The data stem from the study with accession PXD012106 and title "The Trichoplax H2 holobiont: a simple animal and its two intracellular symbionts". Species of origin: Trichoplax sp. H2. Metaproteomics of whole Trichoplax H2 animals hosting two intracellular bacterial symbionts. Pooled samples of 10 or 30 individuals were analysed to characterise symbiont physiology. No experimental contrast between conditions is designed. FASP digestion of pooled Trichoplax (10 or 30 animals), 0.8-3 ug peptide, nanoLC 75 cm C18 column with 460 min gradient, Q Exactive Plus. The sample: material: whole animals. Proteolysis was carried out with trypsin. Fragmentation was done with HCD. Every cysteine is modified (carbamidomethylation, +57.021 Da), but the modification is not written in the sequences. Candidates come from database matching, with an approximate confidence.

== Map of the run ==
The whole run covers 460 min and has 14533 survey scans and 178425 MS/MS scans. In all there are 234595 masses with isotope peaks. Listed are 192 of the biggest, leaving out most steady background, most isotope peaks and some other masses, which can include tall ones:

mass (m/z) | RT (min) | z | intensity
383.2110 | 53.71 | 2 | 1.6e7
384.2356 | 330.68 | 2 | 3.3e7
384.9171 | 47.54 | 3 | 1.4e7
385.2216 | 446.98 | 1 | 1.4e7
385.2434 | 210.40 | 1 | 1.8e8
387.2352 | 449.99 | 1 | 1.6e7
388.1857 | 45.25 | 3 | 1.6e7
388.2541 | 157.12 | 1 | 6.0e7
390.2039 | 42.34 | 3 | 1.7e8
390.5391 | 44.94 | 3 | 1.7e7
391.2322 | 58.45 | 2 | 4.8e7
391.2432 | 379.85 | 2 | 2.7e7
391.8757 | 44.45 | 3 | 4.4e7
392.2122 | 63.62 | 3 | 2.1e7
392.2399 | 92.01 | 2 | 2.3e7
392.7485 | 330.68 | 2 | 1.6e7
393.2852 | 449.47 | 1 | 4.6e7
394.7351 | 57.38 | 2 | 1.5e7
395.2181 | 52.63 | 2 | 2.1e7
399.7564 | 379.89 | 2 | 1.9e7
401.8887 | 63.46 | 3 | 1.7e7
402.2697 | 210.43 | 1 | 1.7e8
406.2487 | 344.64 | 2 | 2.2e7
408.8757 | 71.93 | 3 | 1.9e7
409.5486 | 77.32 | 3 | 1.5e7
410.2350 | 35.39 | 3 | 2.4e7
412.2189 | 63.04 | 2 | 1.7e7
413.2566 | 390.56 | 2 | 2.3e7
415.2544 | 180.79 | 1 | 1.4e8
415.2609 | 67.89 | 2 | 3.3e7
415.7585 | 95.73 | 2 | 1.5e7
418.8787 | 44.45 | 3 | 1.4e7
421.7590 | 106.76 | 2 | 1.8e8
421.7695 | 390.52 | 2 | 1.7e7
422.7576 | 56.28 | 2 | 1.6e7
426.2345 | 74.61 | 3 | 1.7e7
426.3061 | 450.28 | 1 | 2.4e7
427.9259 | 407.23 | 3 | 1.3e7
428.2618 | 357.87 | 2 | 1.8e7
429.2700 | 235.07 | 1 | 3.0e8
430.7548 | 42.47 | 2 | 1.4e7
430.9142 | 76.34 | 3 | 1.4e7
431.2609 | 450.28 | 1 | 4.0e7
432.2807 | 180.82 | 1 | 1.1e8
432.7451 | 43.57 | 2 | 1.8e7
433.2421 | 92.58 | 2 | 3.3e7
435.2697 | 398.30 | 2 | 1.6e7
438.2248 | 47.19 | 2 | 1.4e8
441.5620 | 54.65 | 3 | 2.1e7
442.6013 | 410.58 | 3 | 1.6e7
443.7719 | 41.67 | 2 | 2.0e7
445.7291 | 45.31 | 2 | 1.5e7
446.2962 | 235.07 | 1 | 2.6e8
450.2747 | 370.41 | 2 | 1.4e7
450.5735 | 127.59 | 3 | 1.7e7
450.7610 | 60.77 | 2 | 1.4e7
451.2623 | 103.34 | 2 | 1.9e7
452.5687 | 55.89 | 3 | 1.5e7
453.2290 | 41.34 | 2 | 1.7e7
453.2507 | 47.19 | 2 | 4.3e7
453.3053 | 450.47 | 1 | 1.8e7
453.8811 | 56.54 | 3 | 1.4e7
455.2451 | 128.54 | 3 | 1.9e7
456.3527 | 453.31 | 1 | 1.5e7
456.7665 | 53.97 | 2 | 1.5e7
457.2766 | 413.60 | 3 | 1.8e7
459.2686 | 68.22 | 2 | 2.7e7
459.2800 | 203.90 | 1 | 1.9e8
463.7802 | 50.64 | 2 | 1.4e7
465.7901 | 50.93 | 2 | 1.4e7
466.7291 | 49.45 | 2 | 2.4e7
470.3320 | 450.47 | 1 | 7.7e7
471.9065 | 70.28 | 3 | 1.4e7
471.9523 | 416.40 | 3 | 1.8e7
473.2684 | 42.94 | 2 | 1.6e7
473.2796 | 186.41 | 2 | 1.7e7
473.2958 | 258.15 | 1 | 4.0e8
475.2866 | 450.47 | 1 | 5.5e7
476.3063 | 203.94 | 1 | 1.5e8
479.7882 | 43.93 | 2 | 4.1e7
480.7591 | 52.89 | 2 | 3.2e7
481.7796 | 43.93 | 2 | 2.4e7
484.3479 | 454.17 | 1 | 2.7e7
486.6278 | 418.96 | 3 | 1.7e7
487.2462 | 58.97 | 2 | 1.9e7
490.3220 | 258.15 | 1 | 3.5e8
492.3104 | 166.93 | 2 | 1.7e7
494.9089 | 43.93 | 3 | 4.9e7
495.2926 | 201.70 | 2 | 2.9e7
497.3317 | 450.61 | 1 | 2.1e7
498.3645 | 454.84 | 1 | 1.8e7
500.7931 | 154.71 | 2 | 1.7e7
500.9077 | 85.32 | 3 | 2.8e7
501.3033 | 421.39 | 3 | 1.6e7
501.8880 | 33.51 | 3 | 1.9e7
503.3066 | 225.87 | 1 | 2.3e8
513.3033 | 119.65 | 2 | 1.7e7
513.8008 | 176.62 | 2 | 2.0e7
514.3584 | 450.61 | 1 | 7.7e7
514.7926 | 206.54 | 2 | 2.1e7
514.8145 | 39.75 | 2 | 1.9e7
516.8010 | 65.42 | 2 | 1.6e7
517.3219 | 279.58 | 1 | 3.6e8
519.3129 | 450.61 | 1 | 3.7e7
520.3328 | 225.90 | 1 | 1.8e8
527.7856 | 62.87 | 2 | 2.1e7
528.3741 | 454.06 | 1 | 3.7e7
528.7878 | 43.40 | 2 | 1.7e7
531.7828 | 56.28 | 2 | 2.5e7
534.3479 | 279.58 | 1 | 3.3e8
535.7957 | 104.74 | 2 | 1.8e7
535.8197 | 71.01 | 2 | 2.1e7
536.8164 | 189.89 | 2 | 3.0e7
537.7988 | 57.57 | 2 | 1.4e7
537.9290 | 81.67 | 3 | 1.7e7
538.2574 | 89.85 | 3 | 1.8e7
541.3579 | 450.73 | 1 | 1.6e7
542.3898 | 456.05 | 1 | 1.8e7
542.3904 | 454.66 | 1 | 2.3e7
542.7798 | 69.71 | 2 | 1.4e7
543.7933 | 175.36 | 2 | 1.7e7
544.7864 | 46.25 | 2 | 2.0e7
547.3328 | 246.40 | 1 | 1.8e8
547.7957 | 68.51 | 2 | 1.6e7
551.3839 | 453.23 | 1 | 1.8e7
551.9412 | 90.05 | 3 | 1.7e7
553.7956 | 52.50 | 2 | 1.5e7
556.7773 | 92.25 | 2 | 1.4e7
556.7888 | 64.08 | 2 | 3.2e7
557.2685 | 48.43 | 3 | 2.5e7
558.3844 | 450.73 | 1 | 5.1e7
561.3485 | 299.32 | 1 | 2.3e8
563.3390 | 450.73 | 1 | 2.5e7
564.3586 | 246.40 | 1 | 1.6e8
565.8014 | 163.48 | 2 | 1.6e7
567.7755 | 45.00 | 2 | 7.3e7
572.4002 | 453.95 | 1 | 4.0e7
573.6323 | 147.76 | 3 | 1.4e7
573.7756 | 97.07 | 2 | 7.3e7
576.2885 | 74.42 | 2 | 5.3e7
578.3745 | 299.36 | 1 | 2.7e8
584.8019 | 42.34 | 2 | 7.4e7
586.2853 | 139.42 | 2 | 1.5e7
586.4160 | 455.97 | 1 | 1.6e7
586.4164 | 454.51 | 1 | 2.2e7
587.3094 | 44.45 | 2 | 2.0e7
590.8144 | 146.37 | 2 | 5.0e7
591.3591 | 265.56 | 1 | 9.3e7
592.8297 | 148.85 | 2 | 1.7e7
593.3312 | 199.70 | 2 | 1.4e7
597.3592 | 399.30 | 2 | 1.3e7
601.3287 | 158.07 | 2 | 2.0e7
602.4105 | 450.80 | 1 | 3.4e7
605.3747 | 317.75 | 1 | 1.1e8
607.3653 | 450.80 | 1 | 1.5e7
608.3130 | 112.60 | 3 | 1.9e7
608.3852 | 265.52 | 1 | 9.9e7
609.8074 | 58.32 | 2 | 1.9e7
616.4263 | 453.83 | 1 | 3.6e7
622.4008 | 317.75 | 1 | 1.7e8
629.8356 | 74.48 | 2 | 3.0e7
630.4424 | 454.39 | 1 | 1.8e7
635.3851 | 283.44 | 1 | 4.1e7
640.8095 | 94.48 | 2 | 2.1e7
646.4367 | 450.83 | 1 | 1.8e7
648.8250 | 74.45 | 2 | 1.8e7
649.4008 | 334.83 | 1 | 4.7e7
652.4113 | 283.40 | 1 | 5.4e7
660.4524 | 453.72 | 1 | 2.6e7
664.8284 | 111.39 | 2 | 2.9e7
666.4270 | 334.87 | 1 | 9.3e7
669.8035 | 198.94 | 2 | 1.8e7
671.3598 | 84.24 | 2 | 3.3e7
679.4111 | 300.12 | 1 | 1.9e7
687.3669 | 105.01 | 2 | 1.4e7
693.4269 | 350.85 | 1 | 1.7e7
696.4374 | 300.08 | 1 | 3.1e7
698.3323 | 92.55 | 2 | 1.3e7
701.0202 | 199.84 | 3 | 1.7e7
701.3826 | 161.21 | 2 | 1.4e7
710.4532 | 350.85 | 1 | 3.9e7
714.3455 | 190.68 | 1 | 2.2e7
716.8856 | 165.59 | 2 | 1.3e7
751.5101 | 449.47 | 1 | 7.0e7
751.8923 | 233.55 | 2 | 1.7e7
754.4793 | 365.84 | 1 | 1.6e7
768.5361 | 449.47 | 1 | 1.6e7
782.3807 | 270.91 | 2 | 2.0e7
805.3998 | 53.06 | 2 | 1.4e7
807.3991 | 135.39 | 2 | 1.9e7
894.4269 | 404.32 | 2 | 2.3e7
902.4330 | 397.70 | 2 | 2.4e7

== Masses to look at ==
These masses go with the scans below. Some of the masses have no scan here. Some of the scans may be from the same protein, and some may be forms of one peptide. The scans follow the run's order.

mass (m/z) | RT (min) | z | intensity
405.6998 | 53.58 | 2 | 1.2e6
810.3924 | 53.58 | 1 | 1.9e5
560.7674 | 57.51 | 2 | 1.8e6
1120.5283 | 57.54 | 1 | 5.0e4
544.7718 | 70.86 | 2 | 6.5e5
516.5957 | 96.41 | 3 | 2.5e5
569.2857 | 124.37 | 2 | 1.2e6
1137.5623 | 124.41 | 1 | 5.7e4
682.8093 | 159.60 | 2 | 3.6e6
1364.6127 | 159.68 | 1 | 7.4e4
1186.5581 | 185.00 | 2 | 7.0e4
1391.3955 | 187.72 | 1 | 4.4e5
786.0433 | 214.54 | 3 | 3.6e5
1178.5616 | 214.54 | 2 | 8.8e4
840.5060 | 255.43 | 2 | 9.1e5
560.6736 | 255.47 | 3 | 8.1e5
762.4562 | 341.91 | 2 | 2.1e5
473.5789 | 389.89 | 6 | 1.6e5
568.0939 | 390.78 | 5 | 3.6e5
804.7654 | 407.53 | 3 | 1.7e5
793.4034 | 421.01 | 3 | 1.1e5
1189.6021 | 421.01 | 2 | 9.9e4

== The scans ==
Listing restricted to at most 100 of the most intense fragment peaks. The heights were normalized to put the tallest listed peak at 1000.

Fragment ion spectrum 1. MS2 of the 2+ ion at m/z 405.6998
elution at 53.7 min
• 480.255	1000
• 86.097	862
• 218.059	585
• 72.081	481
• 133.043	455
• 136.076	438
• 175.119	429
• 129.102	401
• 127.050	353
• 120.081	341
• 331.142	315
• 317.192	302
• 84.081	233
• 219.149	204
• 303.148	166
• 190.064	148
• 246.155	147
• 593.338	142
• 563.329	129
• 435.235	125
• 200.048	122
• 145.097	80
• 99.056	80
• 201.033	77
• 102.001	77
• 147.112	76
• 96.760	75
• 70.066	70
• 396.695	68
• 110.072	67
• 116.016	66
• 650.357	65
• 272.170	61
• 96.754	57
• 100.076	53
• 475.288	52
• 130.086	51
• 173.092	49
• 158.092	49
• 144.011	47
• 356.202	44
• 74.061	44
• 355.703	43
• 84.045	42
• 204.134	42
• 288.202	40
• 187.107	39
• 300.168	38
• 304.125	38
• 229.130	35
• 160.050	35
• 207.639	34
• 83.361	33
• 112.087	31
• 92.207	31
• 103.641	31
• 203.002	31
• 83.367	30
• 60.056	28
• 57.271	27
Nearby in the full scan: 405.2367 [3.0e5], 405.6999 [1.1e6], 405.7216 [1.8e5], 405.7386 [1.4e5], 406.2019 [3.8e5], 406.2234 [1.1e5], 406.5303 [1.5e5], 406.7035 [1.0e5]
Peak annotations:
86.097 → immonium L/I
112.087 → immonium R-NH3
133.043 → a1
136.076 → immonium Y
158.092 → y1-NH3
175.119 → y1
190.064 → a2
200.048 → b2-H2O
218.059 → b2
229.130 → y2-NH3
246.155 → y2
300.168 → y3-NH3
303.148 → a3
317.192 → y3
331.142 → b3
396.695 → parent-H2O²⁺
480.255 → y4
593.338 → y5
650.357 → y6
Best match: CGIYAAR
Estimated probability: 0.99
From: Adenosine kinase (TRIADDRAFT_50549, B3S1W1, Trichoplax adhaerens)

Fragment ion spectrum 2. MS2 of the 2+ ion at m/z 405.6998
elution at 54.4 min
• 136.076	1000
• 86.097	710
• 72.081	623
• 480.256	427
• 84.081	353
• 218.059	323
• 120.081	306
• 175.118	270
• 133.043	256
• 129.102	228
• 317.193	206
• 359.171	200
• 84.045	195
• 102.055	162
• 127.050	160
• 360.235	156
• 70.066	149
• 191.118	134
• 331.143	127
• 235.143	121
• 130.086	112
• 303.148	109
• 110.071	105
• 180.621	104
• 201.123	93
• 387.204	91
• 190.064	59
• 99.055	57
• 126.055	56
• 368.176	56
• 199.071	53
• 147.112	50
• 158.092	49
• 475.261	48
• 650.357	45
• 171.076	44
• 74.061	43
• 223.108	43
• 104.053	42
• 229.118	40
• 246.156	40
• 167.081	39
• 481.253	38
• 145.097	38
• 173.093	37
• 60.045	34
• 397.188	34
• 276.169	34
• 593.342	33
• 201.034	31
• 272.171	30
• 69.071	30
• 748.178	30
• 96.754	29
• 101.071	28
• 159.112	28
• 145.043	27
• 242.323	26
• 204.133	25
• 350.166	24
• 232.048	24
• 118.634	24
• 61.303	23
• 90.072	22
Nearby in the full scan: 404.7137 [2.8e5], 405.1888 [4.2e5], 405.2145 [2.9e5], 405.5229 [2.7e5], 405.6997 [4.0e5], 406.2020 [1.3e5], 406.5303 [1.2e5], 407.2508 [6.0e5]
Same precursor as scan 1. Recurring here: scan 1's b2, b3, y1, y2, y3, y4, y5 and y6.
Peak annotations:
86.097 → immonium L/I
133.043 → a1
136.076 → immonium Y
158.092 → y1-NH3
175.118 → y1
190.064 → a2
218.059 → b2
246.156 → y2
303.148 → a3
317.193 → y3
331.143 → b3
397.188 → parent-NH3²⁺
480.256 → y4
593.342 → y5
650.357 → y6
Best match: CGIYAAR
Estimated probability: 0.99
From: Adenosine kinase (TRIADDRAFT_50549, B3S1W1, Trichoplax adhaerens)

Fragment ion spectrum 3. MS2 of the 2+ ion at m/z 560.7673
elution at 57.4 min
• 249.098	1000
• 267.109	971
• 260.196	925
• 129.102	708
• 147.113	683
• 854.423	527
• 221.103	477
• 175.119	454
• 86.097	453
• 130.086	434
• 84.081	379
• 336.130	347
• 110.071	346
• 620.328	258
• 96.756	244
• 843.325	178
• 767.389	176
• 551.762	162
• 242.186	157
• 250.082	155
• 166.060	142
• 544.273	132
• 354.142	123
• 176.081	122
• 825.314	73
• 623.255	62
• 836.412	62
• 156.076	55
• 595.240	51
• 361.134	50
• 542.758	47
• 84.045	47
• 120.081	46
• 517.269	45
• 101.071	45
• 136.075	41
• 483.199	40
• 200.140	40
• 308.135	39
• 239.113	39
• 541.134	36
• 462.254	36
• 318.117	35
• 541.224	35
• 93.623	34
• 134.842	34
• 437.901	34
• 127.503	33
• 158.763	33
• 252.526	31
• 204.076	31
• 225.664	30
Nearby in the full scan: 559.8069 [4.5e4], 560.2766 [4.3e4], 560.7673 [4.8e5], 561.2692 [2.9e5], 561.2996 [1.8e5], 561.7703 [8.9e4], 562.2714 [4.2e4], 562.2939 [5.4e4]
Peak annotations:
84.045 → immonium E-H2O
84.081 → immonium K-NH3
86.097 → immonium L/I
110.071 → immonium H
120.081 → immonium F
129.102 → y1-H2O
130.086 → y1-NH3
147.113 → y1
239.113 → a2
242.186 → y2-H2O
249.098 → b2-H2O
260.196 → y2
267.109 → b2
336.130 → b3-H2O
354.142 → b3
361.134 → internal GTSD
462.254 → y4
483.199 → b4-H2O
551.762 → parent-H2O²⁺
620.328 → y6
767.389 → y7
836.412 → y8-H2O
843.325 → b8-H2O
854.423 → y8
Best match: EHSFGTSDLK
Estimated probability: 0.99
From: Adenosine kinase (TRIADDRAFT_50549, B3S1W1, Trichoplax adhaerens)

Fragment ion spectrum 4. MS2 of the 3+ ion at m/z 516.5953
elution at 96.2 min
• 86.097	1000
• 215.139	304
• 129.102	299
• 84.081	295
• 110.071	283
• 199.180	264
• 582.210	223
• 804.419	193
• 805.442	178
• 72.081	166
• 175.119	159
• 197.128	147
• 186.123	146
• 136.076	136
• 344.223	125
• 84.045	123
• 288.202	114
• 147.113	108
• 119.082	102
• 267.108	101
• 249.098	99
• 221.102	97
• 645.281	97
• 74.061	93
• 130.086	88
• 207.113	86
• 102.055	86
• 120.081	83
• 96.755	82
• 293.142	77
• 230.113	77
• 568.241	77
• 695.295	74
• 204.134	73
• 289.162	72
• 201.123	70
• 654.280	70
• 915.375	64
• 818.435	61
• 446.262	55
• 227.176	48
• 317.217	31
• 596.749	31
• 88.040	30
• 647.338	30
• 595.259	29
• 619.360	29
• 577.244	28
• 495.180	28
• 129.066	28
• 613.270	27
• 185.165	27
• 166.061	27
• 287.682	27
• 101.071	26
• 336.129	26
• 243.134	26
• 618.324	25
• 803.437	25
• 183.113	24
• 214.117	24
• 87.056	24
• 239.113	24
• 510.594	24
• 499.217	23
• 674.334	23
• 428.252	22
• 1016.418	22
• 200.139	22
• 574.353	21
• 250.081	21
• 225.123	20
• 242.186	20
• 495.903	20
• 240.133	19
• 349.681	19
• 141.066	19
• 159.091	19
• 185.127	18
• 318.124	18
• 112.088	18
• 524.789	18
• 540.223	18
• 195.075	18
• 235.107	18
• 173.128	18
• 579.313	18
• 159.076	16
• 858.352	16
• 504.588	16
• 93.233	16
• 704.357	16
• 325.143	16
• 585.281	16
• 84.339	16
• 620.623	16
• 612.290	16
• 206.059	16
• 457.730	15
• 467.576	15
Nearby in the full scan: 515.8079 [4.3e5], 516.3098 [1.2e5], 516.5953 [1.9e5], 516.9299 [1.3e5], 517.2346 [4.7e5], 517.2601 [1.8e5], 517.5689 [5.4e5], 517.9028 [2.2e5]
Peak annotations:
74.061 → y1²⁺
84.045 → immonium E-H2O
84.081 → immonium K-NH3
86.097 → immonium L/I
88.040 → immonium D
102.055 → a1
110.071 → immonium H
120.081 → immonium F
129.102 → y1-H2O
130.086 → y1-NH3
147.113 → y1
186.123 → y2-H2O
204.134 → y2
239.113 → a2
249.098 → b2-H2O
267.108 → b2
287.682 → y5²⁺
317.217 → y3
336.129 → b3-H2O
344.223 → y6²⁺
428.252 → y4-H2O
446.262 → y4
510.594 → parent-H2O³⁺
540.223 → b5-H2O
574.353 → y5
Best match: EHSFGTSDLKEIGK
Estimated probability: 0.99
From: Adenosine kinase (TRIADDRAFT_50549, B3S1W1, Trichoplax adhaerens)
Looks chimeric with: ELPGHTGYLSCCR, charge 3, m/z 517.23; its peaks: y1 175.119, b2 243.134, y3 495.180, y4 582.210, y5 695.295, y7 915.375

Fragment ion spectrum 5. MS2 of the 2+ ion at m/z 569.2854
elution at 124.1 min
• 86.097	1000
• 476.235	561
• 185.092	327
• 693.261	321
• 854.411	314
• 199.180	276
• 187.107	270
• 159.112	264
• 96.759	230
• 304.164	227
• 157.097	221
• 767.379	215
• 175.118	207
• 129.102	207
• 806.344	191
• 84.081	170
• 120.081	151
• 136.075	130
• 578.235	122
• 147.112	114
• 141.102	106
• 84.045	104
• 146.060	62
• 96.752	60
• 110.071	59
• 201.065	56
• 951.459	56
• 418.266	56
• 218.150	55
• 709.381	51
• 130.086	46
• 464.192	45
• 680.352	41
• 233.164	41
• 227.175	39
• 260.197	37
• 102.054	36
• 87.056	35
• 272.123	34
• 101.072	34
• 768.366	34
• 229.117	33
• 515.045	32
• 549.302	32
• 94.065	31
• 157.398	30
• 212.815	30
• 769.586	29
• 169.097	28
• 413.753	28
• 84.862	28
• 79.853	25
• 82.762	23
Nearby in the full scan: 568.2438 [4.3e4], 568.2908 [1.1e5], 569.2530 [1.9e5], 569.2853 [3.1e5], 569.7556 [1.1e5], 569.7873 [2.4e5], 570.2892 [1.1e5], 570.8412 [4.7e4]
Peak annotations:
84.081 → immonium K-NH3
129.102 → y1-H2O
130.086 → y1-NH3
147.112 → y1
159.112 → a2
169.097 → b2-H2O
187.107 → b2
218.150 → y2
272.123 → internal SPS
418.266 → y4
476.235 → y9²⁺
549.302 → y5
680.352 → y6
767.379 → y7
854.411 → y8
951.459 → y9
Best match: VSPSSMMTVAK
Estimated probability: 0.99
From: Adenosine kinase (TRIADDRAFT_50549, B3S1W1, Trichoplax adhaerens)

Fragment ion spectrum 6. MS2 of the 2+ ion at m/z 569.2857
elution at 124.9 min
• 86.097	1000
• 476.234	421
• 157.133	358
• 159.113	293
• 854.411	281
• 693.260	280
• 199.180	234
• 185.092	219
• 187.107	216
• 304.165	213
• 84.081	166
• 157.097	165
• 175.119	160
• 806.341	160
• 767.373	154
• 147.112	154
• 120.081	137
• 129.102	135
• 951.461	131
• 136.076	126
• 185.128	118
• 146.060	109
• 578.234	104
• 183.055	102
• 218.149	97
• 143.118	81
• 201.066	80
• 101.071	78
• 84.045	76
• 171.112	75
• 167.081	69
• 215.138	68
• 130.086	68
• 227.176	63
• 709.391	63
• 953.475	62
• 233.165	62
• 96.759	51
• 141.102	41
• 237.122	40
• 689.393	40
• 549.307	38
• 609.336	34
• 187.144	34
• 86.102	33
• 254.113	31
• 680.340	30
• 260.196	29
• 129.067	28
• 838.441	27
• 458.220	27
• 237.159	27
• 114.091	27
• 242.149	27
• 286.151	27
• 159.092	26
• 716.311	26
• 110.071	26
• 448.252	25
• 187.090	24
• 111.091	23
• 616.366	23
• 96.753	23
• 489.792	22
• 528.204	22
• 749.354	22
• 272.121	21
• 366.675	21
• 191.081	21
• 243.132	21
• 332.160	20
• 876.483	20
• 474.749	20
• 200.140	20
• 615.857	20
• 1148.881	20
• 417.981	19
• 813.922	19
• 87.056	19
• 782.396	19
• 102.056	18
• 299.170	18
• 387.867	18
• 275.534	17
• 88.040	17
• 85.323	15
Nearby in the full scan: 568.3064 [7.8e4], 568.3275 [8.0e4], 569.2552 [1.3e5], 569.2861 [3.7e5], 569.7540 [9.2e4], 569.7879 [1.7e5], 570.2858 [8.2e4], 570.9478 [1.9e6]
Same precursor as scan 5. The peaks in common include that scan's y1, y2, y5, y6, y7, y8, y9 and y9²⁺.
Peak annotations:
84.081 → immonium K-NH3
129.102 → y1-H2O
130.086 → y1-NH3
147.112 → y1
159.113 → a2
187.107 → b2
200.140 → y2-H2O
218.149 → y2
332.160 → y6-NH3²⁺
458.220 → b5
476.234 → y9²⁺
549.307 → y5
680.340 → y6
767.373 → y7
854.411 → y8
951.461 → y9
Best match: VSPSSMMTVAK
Estimated probability: 0.99
From: Adenosine kinase (TRIADDRAFT_50549, B3S1W1, Trichoplax adhaerens)

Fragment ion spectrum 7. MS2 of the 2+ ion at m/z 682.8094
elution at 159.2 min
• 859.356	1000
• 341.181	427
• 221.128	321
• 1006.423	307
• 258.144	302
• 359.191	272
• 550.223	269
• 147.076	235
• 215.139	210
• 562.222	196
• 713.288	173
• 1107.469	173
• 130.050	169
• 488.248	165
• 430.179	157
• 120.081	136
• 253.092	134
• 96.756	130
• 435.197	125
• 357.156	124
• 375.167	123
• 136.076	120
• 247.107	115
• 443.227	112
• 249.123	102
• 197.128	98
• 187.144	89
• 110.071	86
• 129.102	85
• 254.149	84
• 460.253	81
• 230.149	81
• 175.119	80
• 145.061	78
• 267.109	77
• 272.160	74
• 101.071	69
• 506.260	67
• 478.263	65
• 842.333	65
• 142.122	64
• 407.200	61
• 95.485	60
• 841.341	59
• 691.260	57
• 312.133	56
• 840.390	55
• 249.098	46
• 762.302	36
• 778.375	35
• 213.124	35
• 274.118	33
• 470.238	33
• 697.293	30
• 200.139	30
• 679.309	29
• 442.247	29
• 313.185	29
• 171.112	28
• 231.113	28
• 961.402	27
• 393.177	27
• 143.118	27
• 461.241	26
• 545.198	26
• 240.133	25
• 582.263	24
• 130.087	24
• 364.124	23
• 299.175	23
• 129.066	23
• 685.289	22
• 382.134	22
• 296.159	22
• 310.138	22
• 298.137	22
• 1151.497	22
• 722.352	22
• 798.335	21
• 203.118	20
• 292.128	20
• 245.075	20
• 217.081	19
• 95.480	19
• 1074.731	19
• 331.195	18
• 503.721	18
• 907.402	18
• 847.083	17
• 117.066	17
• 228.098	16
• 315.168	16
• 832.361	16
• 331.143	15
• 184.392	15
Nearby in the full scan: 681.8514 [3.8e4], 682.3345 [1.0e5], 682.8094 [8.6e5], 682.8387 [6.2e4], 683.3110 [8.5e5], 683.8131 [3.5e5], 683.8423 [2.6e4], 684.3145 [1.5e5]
Peak annotations:
101.071 → immonium Q
110.071 → immonium H
117.066 → a2
120.081 → immonium F
129.066 → y1-H2O
130.050 → y1-NH3
136.076 → immonium Y
143.118 → internal GI-CO
145.061 → b2
147.076 → y1
171.112 → internal GI
187.144 → internal IT-CO
197.128 → internal IT-H2O
215.139 → internal IT
221.128 → internal TF-CO
230.149 → a3
231.113 → internal TF-H2O
240.133 → b3-H2O
249.098 → internal EH-H2O
249.123 → internal TF
253.092 → internal HD
254.149 → internal GIT-H2O
258.144 → b3
267.109 → internal EH
272.160 → internal GIT
292.128 → y2-H2O
298.137 → internal PAE
310.138 → y2
331.195 → a4
341.181 → b4-H2O
359.191 → b4
364.124 → internal EHD-H2O
382.134 → internal EHD
430.179 → y7²⁺
435.197 → internal PAEH
478.263 → a5
488.248 → b5-H2O
503.721 → y8²⁺
506.260 → b5
545.198 → y4-NH3
550.223 → internal PAEHD
562.222 → y4
691.260 → y5
713.288 → internal PAEHDY
762.302 → y6
841.341 → y7-H2O
842.333 → y7-NH3
859.356 → y7
1006.423 → y8
1107.469 → y9
Best match: SGITFPAEHDYQ
Estimated probability: 0.99
From: Adenosine kinase (TRIADDRAFT_50549, B3S1W1, Trichoplax adhaerens)

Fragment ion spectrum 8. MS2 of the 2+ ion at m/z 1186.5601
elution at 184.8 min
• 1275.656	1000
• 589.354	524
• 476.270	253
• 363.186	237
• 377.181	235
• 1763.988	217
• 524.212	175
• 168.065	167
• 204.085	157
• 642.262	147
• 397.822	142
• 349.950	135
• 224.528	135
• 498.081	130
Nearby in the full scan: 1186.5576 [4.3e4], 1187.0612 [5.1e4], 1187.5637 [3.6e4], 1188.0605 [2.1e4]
Peak annotations:
363.186 → y3
377.181 → b3
476.270 → y4
524.212 → b4
589.354 → y5
1275.656 → y12
Best match: VNYM(+15.99)QTSEQPTGTCAVLLTDK
Estimated probability: 0.90
From: Adenosine kinase (TRIADDRAFT_50549, B3S1W1, Trichoplax adhaerens)

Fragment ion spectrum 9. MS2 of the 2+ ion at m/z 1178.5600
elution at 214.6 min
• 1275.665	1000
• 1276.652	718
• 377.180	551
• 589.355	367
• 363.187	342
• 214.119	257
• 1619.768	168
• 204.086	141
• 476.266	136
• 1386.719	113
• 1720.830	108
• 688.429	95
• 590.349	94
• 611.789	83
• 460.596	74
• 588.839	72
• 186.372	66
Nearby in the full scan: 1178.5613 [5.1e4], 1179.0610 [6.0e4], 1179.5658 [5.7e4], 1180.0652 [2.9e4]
Against scan 8, this peptide measures about 16.00 Da lighter. Shared peaks include scan 8's b3, y3, y4, y5 and y12.
Peak annotations:
214.119 → b2
363.187 → y3
377.180 → b3
476.266 → y4
589.355 → y5
688.429 → y6
1275.665 → y12
1386.719 → y13-NH3
1619.768 → y15
1720.830 → y16
Best match: VNYMQTSEQPTGTCAVLLTDK
Estimated probability: 0.90
From: Adenosine kinase (TRIADDRAFT_50549, B3S1W1, Trichoplax adhaerens)

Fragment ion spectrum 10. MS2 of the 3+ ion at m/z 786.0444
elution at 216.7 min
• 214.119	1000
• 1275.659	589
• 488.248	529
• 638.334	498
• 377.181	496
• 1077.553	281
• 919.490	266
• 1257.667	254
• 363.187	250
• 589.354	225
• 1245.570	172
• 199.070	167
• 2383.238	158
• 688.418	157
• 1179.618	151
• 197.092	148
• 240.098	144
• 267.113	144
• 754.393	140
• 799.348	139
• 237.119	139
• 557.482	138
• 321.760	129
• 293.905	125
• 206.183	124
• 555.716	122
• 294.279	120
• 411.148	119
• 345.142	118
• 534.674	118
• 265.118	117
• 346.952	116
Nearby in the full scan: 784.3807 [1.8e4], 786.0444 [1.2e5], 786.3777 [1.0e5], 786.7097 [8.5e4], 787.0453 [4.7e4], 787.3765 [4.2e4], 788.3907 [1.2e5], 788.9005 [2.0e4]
Same neutral mass as scan 9, in a different charge state, but 2 min later. Recurring here: that scan's b2, b3, y3, y5, y6 and y12.
Peak annotations:
197.092 → b2-NH3
214.119 → b2
345.142 → internal SEQ
363.187 → y3
377.181 → b3
589.354 → y5
638.334 → y12²⁺
688.418 → y6
919.490 → y8
1077.553 → y10
1275.659 → y12
Best match: VNYMQTSEQPTGTCAVLLTDK
Estimated probability: 0.90
From: Adenosine kinase (TRIADDRAFT_50549, B3S1W1, Trichoplax adhaerens)

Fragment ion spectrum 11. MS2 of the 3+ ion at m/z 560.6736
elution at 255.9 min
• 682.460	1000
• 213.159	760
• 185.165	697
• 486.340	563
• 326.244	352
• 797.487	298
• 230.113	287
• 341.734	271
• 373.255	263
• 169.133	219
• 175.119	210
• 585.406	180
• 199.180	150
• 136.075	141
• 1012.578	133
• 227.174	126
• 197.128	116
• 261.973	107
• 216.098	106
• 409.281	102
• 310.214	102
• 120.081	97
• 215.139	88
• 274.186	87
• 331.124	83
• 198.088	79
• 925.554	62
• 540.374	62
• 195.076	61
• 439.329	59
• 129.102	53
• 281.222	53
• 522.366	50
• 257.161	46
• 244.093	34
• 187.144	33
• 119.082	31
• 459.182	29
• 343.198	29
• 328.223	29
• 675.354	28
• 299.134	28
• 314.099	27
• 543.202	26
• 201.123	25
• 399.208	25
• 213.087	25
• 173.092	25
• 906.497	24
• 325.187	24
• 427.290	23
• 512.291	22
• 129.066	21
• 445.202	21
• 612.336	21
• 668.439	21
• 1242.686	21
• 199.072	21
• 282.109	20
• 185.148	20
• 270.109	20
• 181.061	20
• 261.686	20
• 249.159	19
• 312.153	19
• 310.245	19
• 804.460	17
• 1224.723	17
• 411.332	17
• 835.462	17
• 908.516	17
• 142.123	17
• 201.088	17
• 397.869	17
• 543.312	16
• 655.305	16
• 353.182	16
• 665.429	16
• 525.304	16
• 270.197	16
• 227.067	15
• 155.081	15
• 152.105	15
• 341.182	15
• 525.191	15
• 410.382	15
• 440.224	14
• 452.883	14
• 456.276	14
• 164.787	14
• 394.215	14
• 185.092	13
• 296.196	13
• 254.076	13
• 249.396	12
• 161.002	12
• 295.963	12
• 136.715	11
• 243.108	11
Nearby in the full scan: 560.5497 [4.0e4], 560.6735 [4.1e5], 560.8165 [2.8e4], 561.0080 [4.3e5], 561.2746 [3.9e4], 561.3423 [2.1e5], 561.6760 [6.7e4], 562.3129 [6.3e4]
Peak annotations:
169.133 → internal PV-CO
175.119 → y1
185.092 → internal DP-CO
185.165 → a2
187.144 → internal IT-CO
197.128 → internal PV
198.088 → internal QS-H2O
199.180 → internal II-CO
213.087 → internal DP
213.159 → b2
215.139 → internal IT
216.098 → internal QS
227.174 → internal II
230.113 → internal TQ
244.093 → internal QD
257.161 → y2-NH3
274.186 → y2
310.214 → internal PVI
312.153 → internal DPV
325.187 → internal ITQ-H2O
326.244 → b3
328.223 → internal IIT
331.124 → internal SQD
341.734 → y6²⁺
343.198 → internal ITQ
373.255 → y3
409.281 → internal PVIV
411.332 → a4
427.290 → internal VIIT
439.329 → b4
445.202 → internal TQSQ
459.182 → internal QSQD
486.340 → y4
522.366 → b5-H2O
540.374 → b5
585.406 → y5
612.336 → y11-H2O²⁺
665.429 → y6-NH3
668.439 → b6
682.460 → y6
797.487 → y7
908.516 → y8-NH3
925.554 → y8
1012.578 → y9
Best match: IVIITQSQDPVIVVR
Estimated probability: 0.99
From: Adenosine kinase (TRIADDRAFT_50549, B3S1W1, Trichoplax adhaerens)

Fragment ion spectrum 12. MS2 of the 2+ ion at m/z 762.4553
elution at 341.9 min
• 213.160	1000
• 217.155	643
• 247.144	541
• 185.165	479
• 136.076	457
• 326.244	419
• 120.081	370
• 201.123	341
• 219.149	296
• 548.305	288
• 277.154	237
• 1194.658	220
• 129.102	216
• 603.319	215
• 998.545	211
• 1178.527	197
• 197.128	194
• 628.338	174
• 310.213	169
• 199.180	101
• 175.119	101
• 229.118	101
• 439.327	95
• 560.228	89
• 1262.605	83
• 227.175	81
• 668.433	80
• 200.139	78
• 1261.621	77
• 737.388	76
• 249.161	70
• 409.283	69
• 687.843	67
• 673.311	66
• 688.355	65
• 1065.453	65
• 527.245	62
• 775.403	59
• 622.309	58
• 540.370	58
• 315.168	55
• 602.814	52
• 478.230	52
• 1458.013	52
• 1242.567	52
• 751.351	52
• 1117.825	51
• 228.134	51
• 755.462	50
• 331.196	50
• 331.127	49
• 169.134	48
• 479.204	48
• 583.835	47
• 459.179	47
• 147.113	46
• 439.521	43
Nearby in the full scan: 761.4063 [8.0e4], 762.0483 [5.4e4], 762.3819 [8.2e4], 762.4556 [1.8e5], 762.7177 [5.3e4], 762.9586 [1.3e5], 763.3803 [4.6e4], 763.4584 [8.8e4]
Relative to scan 11, this peptide measures about 156.10 Da lighter. The peaks in common include scan 11's b2, b3, b4, b5 and b6. Moved by the same mass: scan 11's y3 to 217.155 (y2 here).
Peak annotations:
185.165 → a2
213.160 → b2
217.155 → y2
310.213 → internal PVI
326.244 → b3
409.283 → internal PVIV
439.327 → b4
459.179 → internal QSQD
540.370 → b5
668.433 → b6
755.462 → b7
998.545 → b9
1194.658 → b11
Best match: IVIITQSQDPVIVV
Estimated probability: 0.99
From: Adenosine kinase (TRIADDRAFT_50549, B3S1W1, Trichoplax adhaerens)

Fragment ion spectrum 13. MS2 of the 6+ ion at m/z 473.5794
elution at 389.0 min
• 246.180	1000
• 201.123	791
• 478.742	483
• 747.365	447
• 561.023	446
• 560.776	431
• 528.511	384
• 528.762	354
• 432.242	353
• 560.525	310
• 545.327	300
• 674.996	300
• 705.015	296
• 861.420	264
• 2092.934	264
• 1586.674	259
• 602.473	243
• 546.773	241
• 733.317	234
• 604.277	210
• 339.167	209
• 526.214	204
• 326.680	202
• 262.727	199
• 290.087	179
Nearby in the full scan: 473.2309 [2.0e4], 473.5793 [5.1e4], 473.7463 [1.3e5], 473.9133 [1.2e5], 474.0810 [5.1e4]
Peak annotations:
201.123 → b2
478.742 → y7-H2O²⁺
604.277 → y4
733.317 → y5
861.420 → y6
Best match: SLVANLGAAEHYKEEHLLKEENWR
Estimated probability: 0.60
Lower-ranked matches: other, 0.40
From: Adenosine kinase (TRIADDRAFT_50549, B3S1W1, Trichoplax adhaerens), if the peptide is right

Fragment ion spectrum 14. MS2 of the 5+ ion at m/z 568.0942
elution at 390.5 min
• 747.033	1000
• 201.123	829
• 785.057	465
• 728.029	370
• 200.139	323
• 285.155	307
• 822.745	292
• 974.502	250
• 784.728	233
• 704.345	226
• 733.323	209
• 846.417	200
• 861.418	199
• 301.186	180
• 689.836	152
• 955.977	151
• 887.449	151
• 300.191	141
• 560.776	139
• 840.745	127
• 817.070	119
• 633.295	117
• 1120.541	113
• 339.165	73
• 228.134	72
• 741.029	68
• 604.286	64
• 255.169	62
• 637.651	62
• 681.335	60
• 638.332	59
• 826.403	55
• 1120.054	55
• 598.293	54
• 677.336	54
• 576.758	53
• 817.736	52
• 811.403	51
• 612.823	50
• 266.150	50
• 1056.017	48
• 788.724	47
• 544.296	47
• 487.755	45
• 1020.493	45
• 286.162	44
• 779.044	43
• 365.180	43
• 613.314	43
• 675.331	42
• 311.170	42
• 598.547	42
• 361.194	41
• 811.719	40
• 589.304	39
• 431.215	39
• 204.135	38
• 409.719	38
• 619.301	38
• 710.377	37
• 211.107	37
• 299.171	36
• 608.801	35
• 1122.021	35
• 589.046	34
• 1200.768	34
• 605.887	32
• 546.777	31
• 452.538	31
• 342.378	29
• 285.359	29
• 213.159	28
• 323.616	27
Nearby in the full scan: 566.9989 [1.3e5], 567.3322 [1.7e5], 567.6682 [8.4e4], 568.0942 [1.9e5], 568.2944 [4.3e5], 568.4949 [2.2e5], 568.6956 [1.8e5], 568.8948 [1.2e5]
Peak annotations:
200.139 → internal NL-CO
201.123 → b2
213.159 → internal LV
228.134 → internal NL
285.155 → internal VAN
299.171 → internal ANL
300.191 → b3
361.194 → y2
431.215 → y6²⁺
487.755 → y7²⁺
544.296 → y8²⁺
604.286 → y4
612.823 → y9²⁺
637.651 → y14³⁺
704.345 → y16³⁺
728.029 → y17³⁺
733.323 → y5
747.033 → y18³⁺
784.728 → y19³⁺
785.057 → y19³⁺ 13C
822.745 → y20³⁺
846.417 → y21³⁺
861.418 → y6
887.449 → y13²⁺
955.977 → y14²⁺
974.502 → y7
1020.493 → y15²⁺
1056.017 → y16²⁺
1120.054 → y18²⁺
Best match: SLVANLGAAEHYKEEHLLKEENWR
Estimated probability: 0.99
From: Adenosine kinase (TRIADDRAFT_50549, B3S1W1, Trichoplax adhaerens)

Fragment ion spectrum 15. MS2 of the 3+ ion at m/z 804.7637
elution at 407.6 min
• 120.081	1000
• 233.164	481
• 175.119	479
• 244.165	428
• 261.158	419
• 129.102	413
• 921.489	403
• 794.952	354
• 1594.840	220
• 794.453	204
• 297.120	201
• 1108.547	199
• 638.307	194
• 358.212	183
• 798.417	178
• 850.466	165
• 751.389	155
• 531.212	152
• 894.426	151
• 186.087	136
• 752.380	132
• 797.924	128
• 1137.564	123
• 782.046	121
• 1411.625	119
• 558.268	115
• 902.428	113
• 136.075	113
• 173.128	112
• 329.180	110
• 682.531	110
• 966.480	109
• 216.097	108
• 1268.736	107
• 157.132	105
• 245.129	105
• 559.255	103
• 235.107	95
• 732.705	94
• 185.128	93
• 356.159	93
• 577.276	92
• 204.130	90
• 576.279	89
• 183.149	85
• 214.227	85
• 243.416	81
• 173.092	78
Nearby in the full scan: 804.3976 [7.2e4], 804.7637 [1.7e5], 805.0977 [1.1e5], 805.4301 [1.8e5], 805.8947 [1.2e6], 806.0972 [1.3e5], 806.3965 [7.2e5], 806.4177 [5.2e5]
Peak annotations:
120.081 → immonium F
136.075 → immonium Y
175.119 → y1
233.164 → a2
261.158 → b2
329.180 → internal TNI
797.924 → y13²⁺
894.426 → y7
1108.547 → y9
1594.840 → y13
Best match: IFATNISAPYLITLVKDDMMR
Estimated probability: 0.90
From: Adenosine kinase (TRIADDRAFT_50549, B3S1W1, Trichoplax adhaerens)

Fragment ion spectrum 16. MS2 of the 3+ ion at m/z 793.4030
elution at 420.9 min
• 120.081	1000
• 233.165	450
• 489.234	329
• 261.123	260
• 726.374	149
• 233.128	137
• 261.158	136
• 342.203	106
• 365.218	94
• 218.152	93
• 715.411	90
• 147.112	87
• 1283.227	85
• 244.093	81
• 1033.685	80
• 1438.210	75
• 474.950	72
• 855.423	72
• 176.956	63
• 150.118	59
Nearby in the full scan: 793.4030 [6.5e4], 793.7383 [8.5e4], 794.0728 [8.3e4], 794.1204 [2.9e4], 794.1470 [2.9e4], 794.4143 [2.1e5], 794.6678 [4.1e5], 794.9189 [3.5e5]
Peak annotations:
120.081 → immonium F
147.112 → y1
218.152 → y2
233.128 → internal PY-CO
233.165 → a2
244.093 → internal NE
261.123 → internal PY
261.158 → b2
342.203 → internal IDI
365.218 → y3
489.234 → internal PYID
726.374 → y6
855.423 → y7
Best match: IFPYIDILFGNETEFDVFAK
Estimated probability: 0.90
From: Adenosine kinase (TRIADDRAFT_50549, B3S1W1, Trichoplax adhaerens)

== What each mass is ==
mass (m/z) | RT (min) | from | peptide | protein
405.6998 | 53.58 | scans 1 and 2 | CGIYAAR | Adenosine kinase (B3S1W1)
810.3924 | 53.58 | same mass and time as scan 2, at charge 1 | CGIYAAR | Adenosine kinase (B3S1W1)
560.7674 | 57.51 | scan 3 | EHSFGTSDLK | Adenosine kinase (B3S1W1)
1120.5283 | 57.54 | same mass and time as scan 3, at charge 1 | EHSFGTSDLK | Adenosine kinase (B3S1W1)
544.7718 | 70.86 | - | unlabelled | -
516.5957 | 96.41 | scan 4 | EHSFGTSDLKEIGK | Adenosine kinase (B3S1W1)
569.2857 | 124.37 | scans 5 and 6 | VSPSSMMTVAK | Adenosine kinase (B3S1W1)
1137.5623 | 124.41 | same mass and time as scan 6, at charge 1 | VSPSSMMTVAK | Adenosine kinase (B3S1W1)
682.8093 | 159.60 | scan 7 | SGITFPAEHDYQ | Adenosine kinase (B3S1W1)
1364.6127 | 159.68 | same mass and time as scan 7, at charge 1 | SGITFPAEHDYQ | Adenosine kinase (B3S1W1)
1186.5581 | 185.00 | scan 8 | VNYM(+15.99)QTSEQPTGTCAVLLTDK | Adenosine kinase (B3S1W1)
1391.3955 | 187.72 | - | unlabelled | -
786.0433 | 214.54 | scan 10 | VNYMQTSEQPTGTCAVLLTDK | Adenosine kinase (B3S1W1)
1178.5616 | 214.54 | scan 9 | VNYMQTSEQPTGTCAVLLTDK | Adenosine kinase (B3S1W1)
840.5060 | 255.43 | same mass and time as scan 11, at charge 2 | IVIITQSQDPVIVVR | Adenosine kinase (B3S1W1)
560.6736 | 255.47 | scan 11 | IVIITQSQDPVIVVR | Adenosine kinase (B3S1W1)
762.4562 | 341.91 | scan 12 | IVIITQSQDPVIVV | Adenosine kinase (B3S1W1)
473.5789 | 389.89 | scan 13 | SLVANLGAAEHYKEEHLLKEENWR (uncertain) | Adenosine kinase (B3S1W1), if the peptide is right
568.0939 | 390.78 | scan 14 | SLVANLGAAEHYKEEHLLKEENWR | Adenosine kinase (B3S1W1)
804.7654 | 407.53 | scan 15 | IFATNISAPYLITLVKDDMMR | Adenosine kinase (B3S1W1)
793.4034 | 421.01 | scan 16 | IFPYIDILFGNETEFDVFAK | Adenosine kinase (B3S1W1)
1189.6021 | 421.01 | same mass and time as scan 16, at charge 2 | IFPYIDILFGNETEFDVFAK | Adenosine kinase (B3S1W1)

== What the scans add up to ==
- Scans 1, 2, 3, 4, 5, 6, 7, 8, 9, 10, 11, 12, 14, 15 and 16: 11 peptides of Adenosine kinase (TRIADDRAFT_50549, B3S1W1, Trichoplax adhaerens). These scans cover residues 111-131, 134-157, 174-184, 192-246, 261-275, 322-328 and 334-345 of its 345 residues. Scan 13 may belong here too.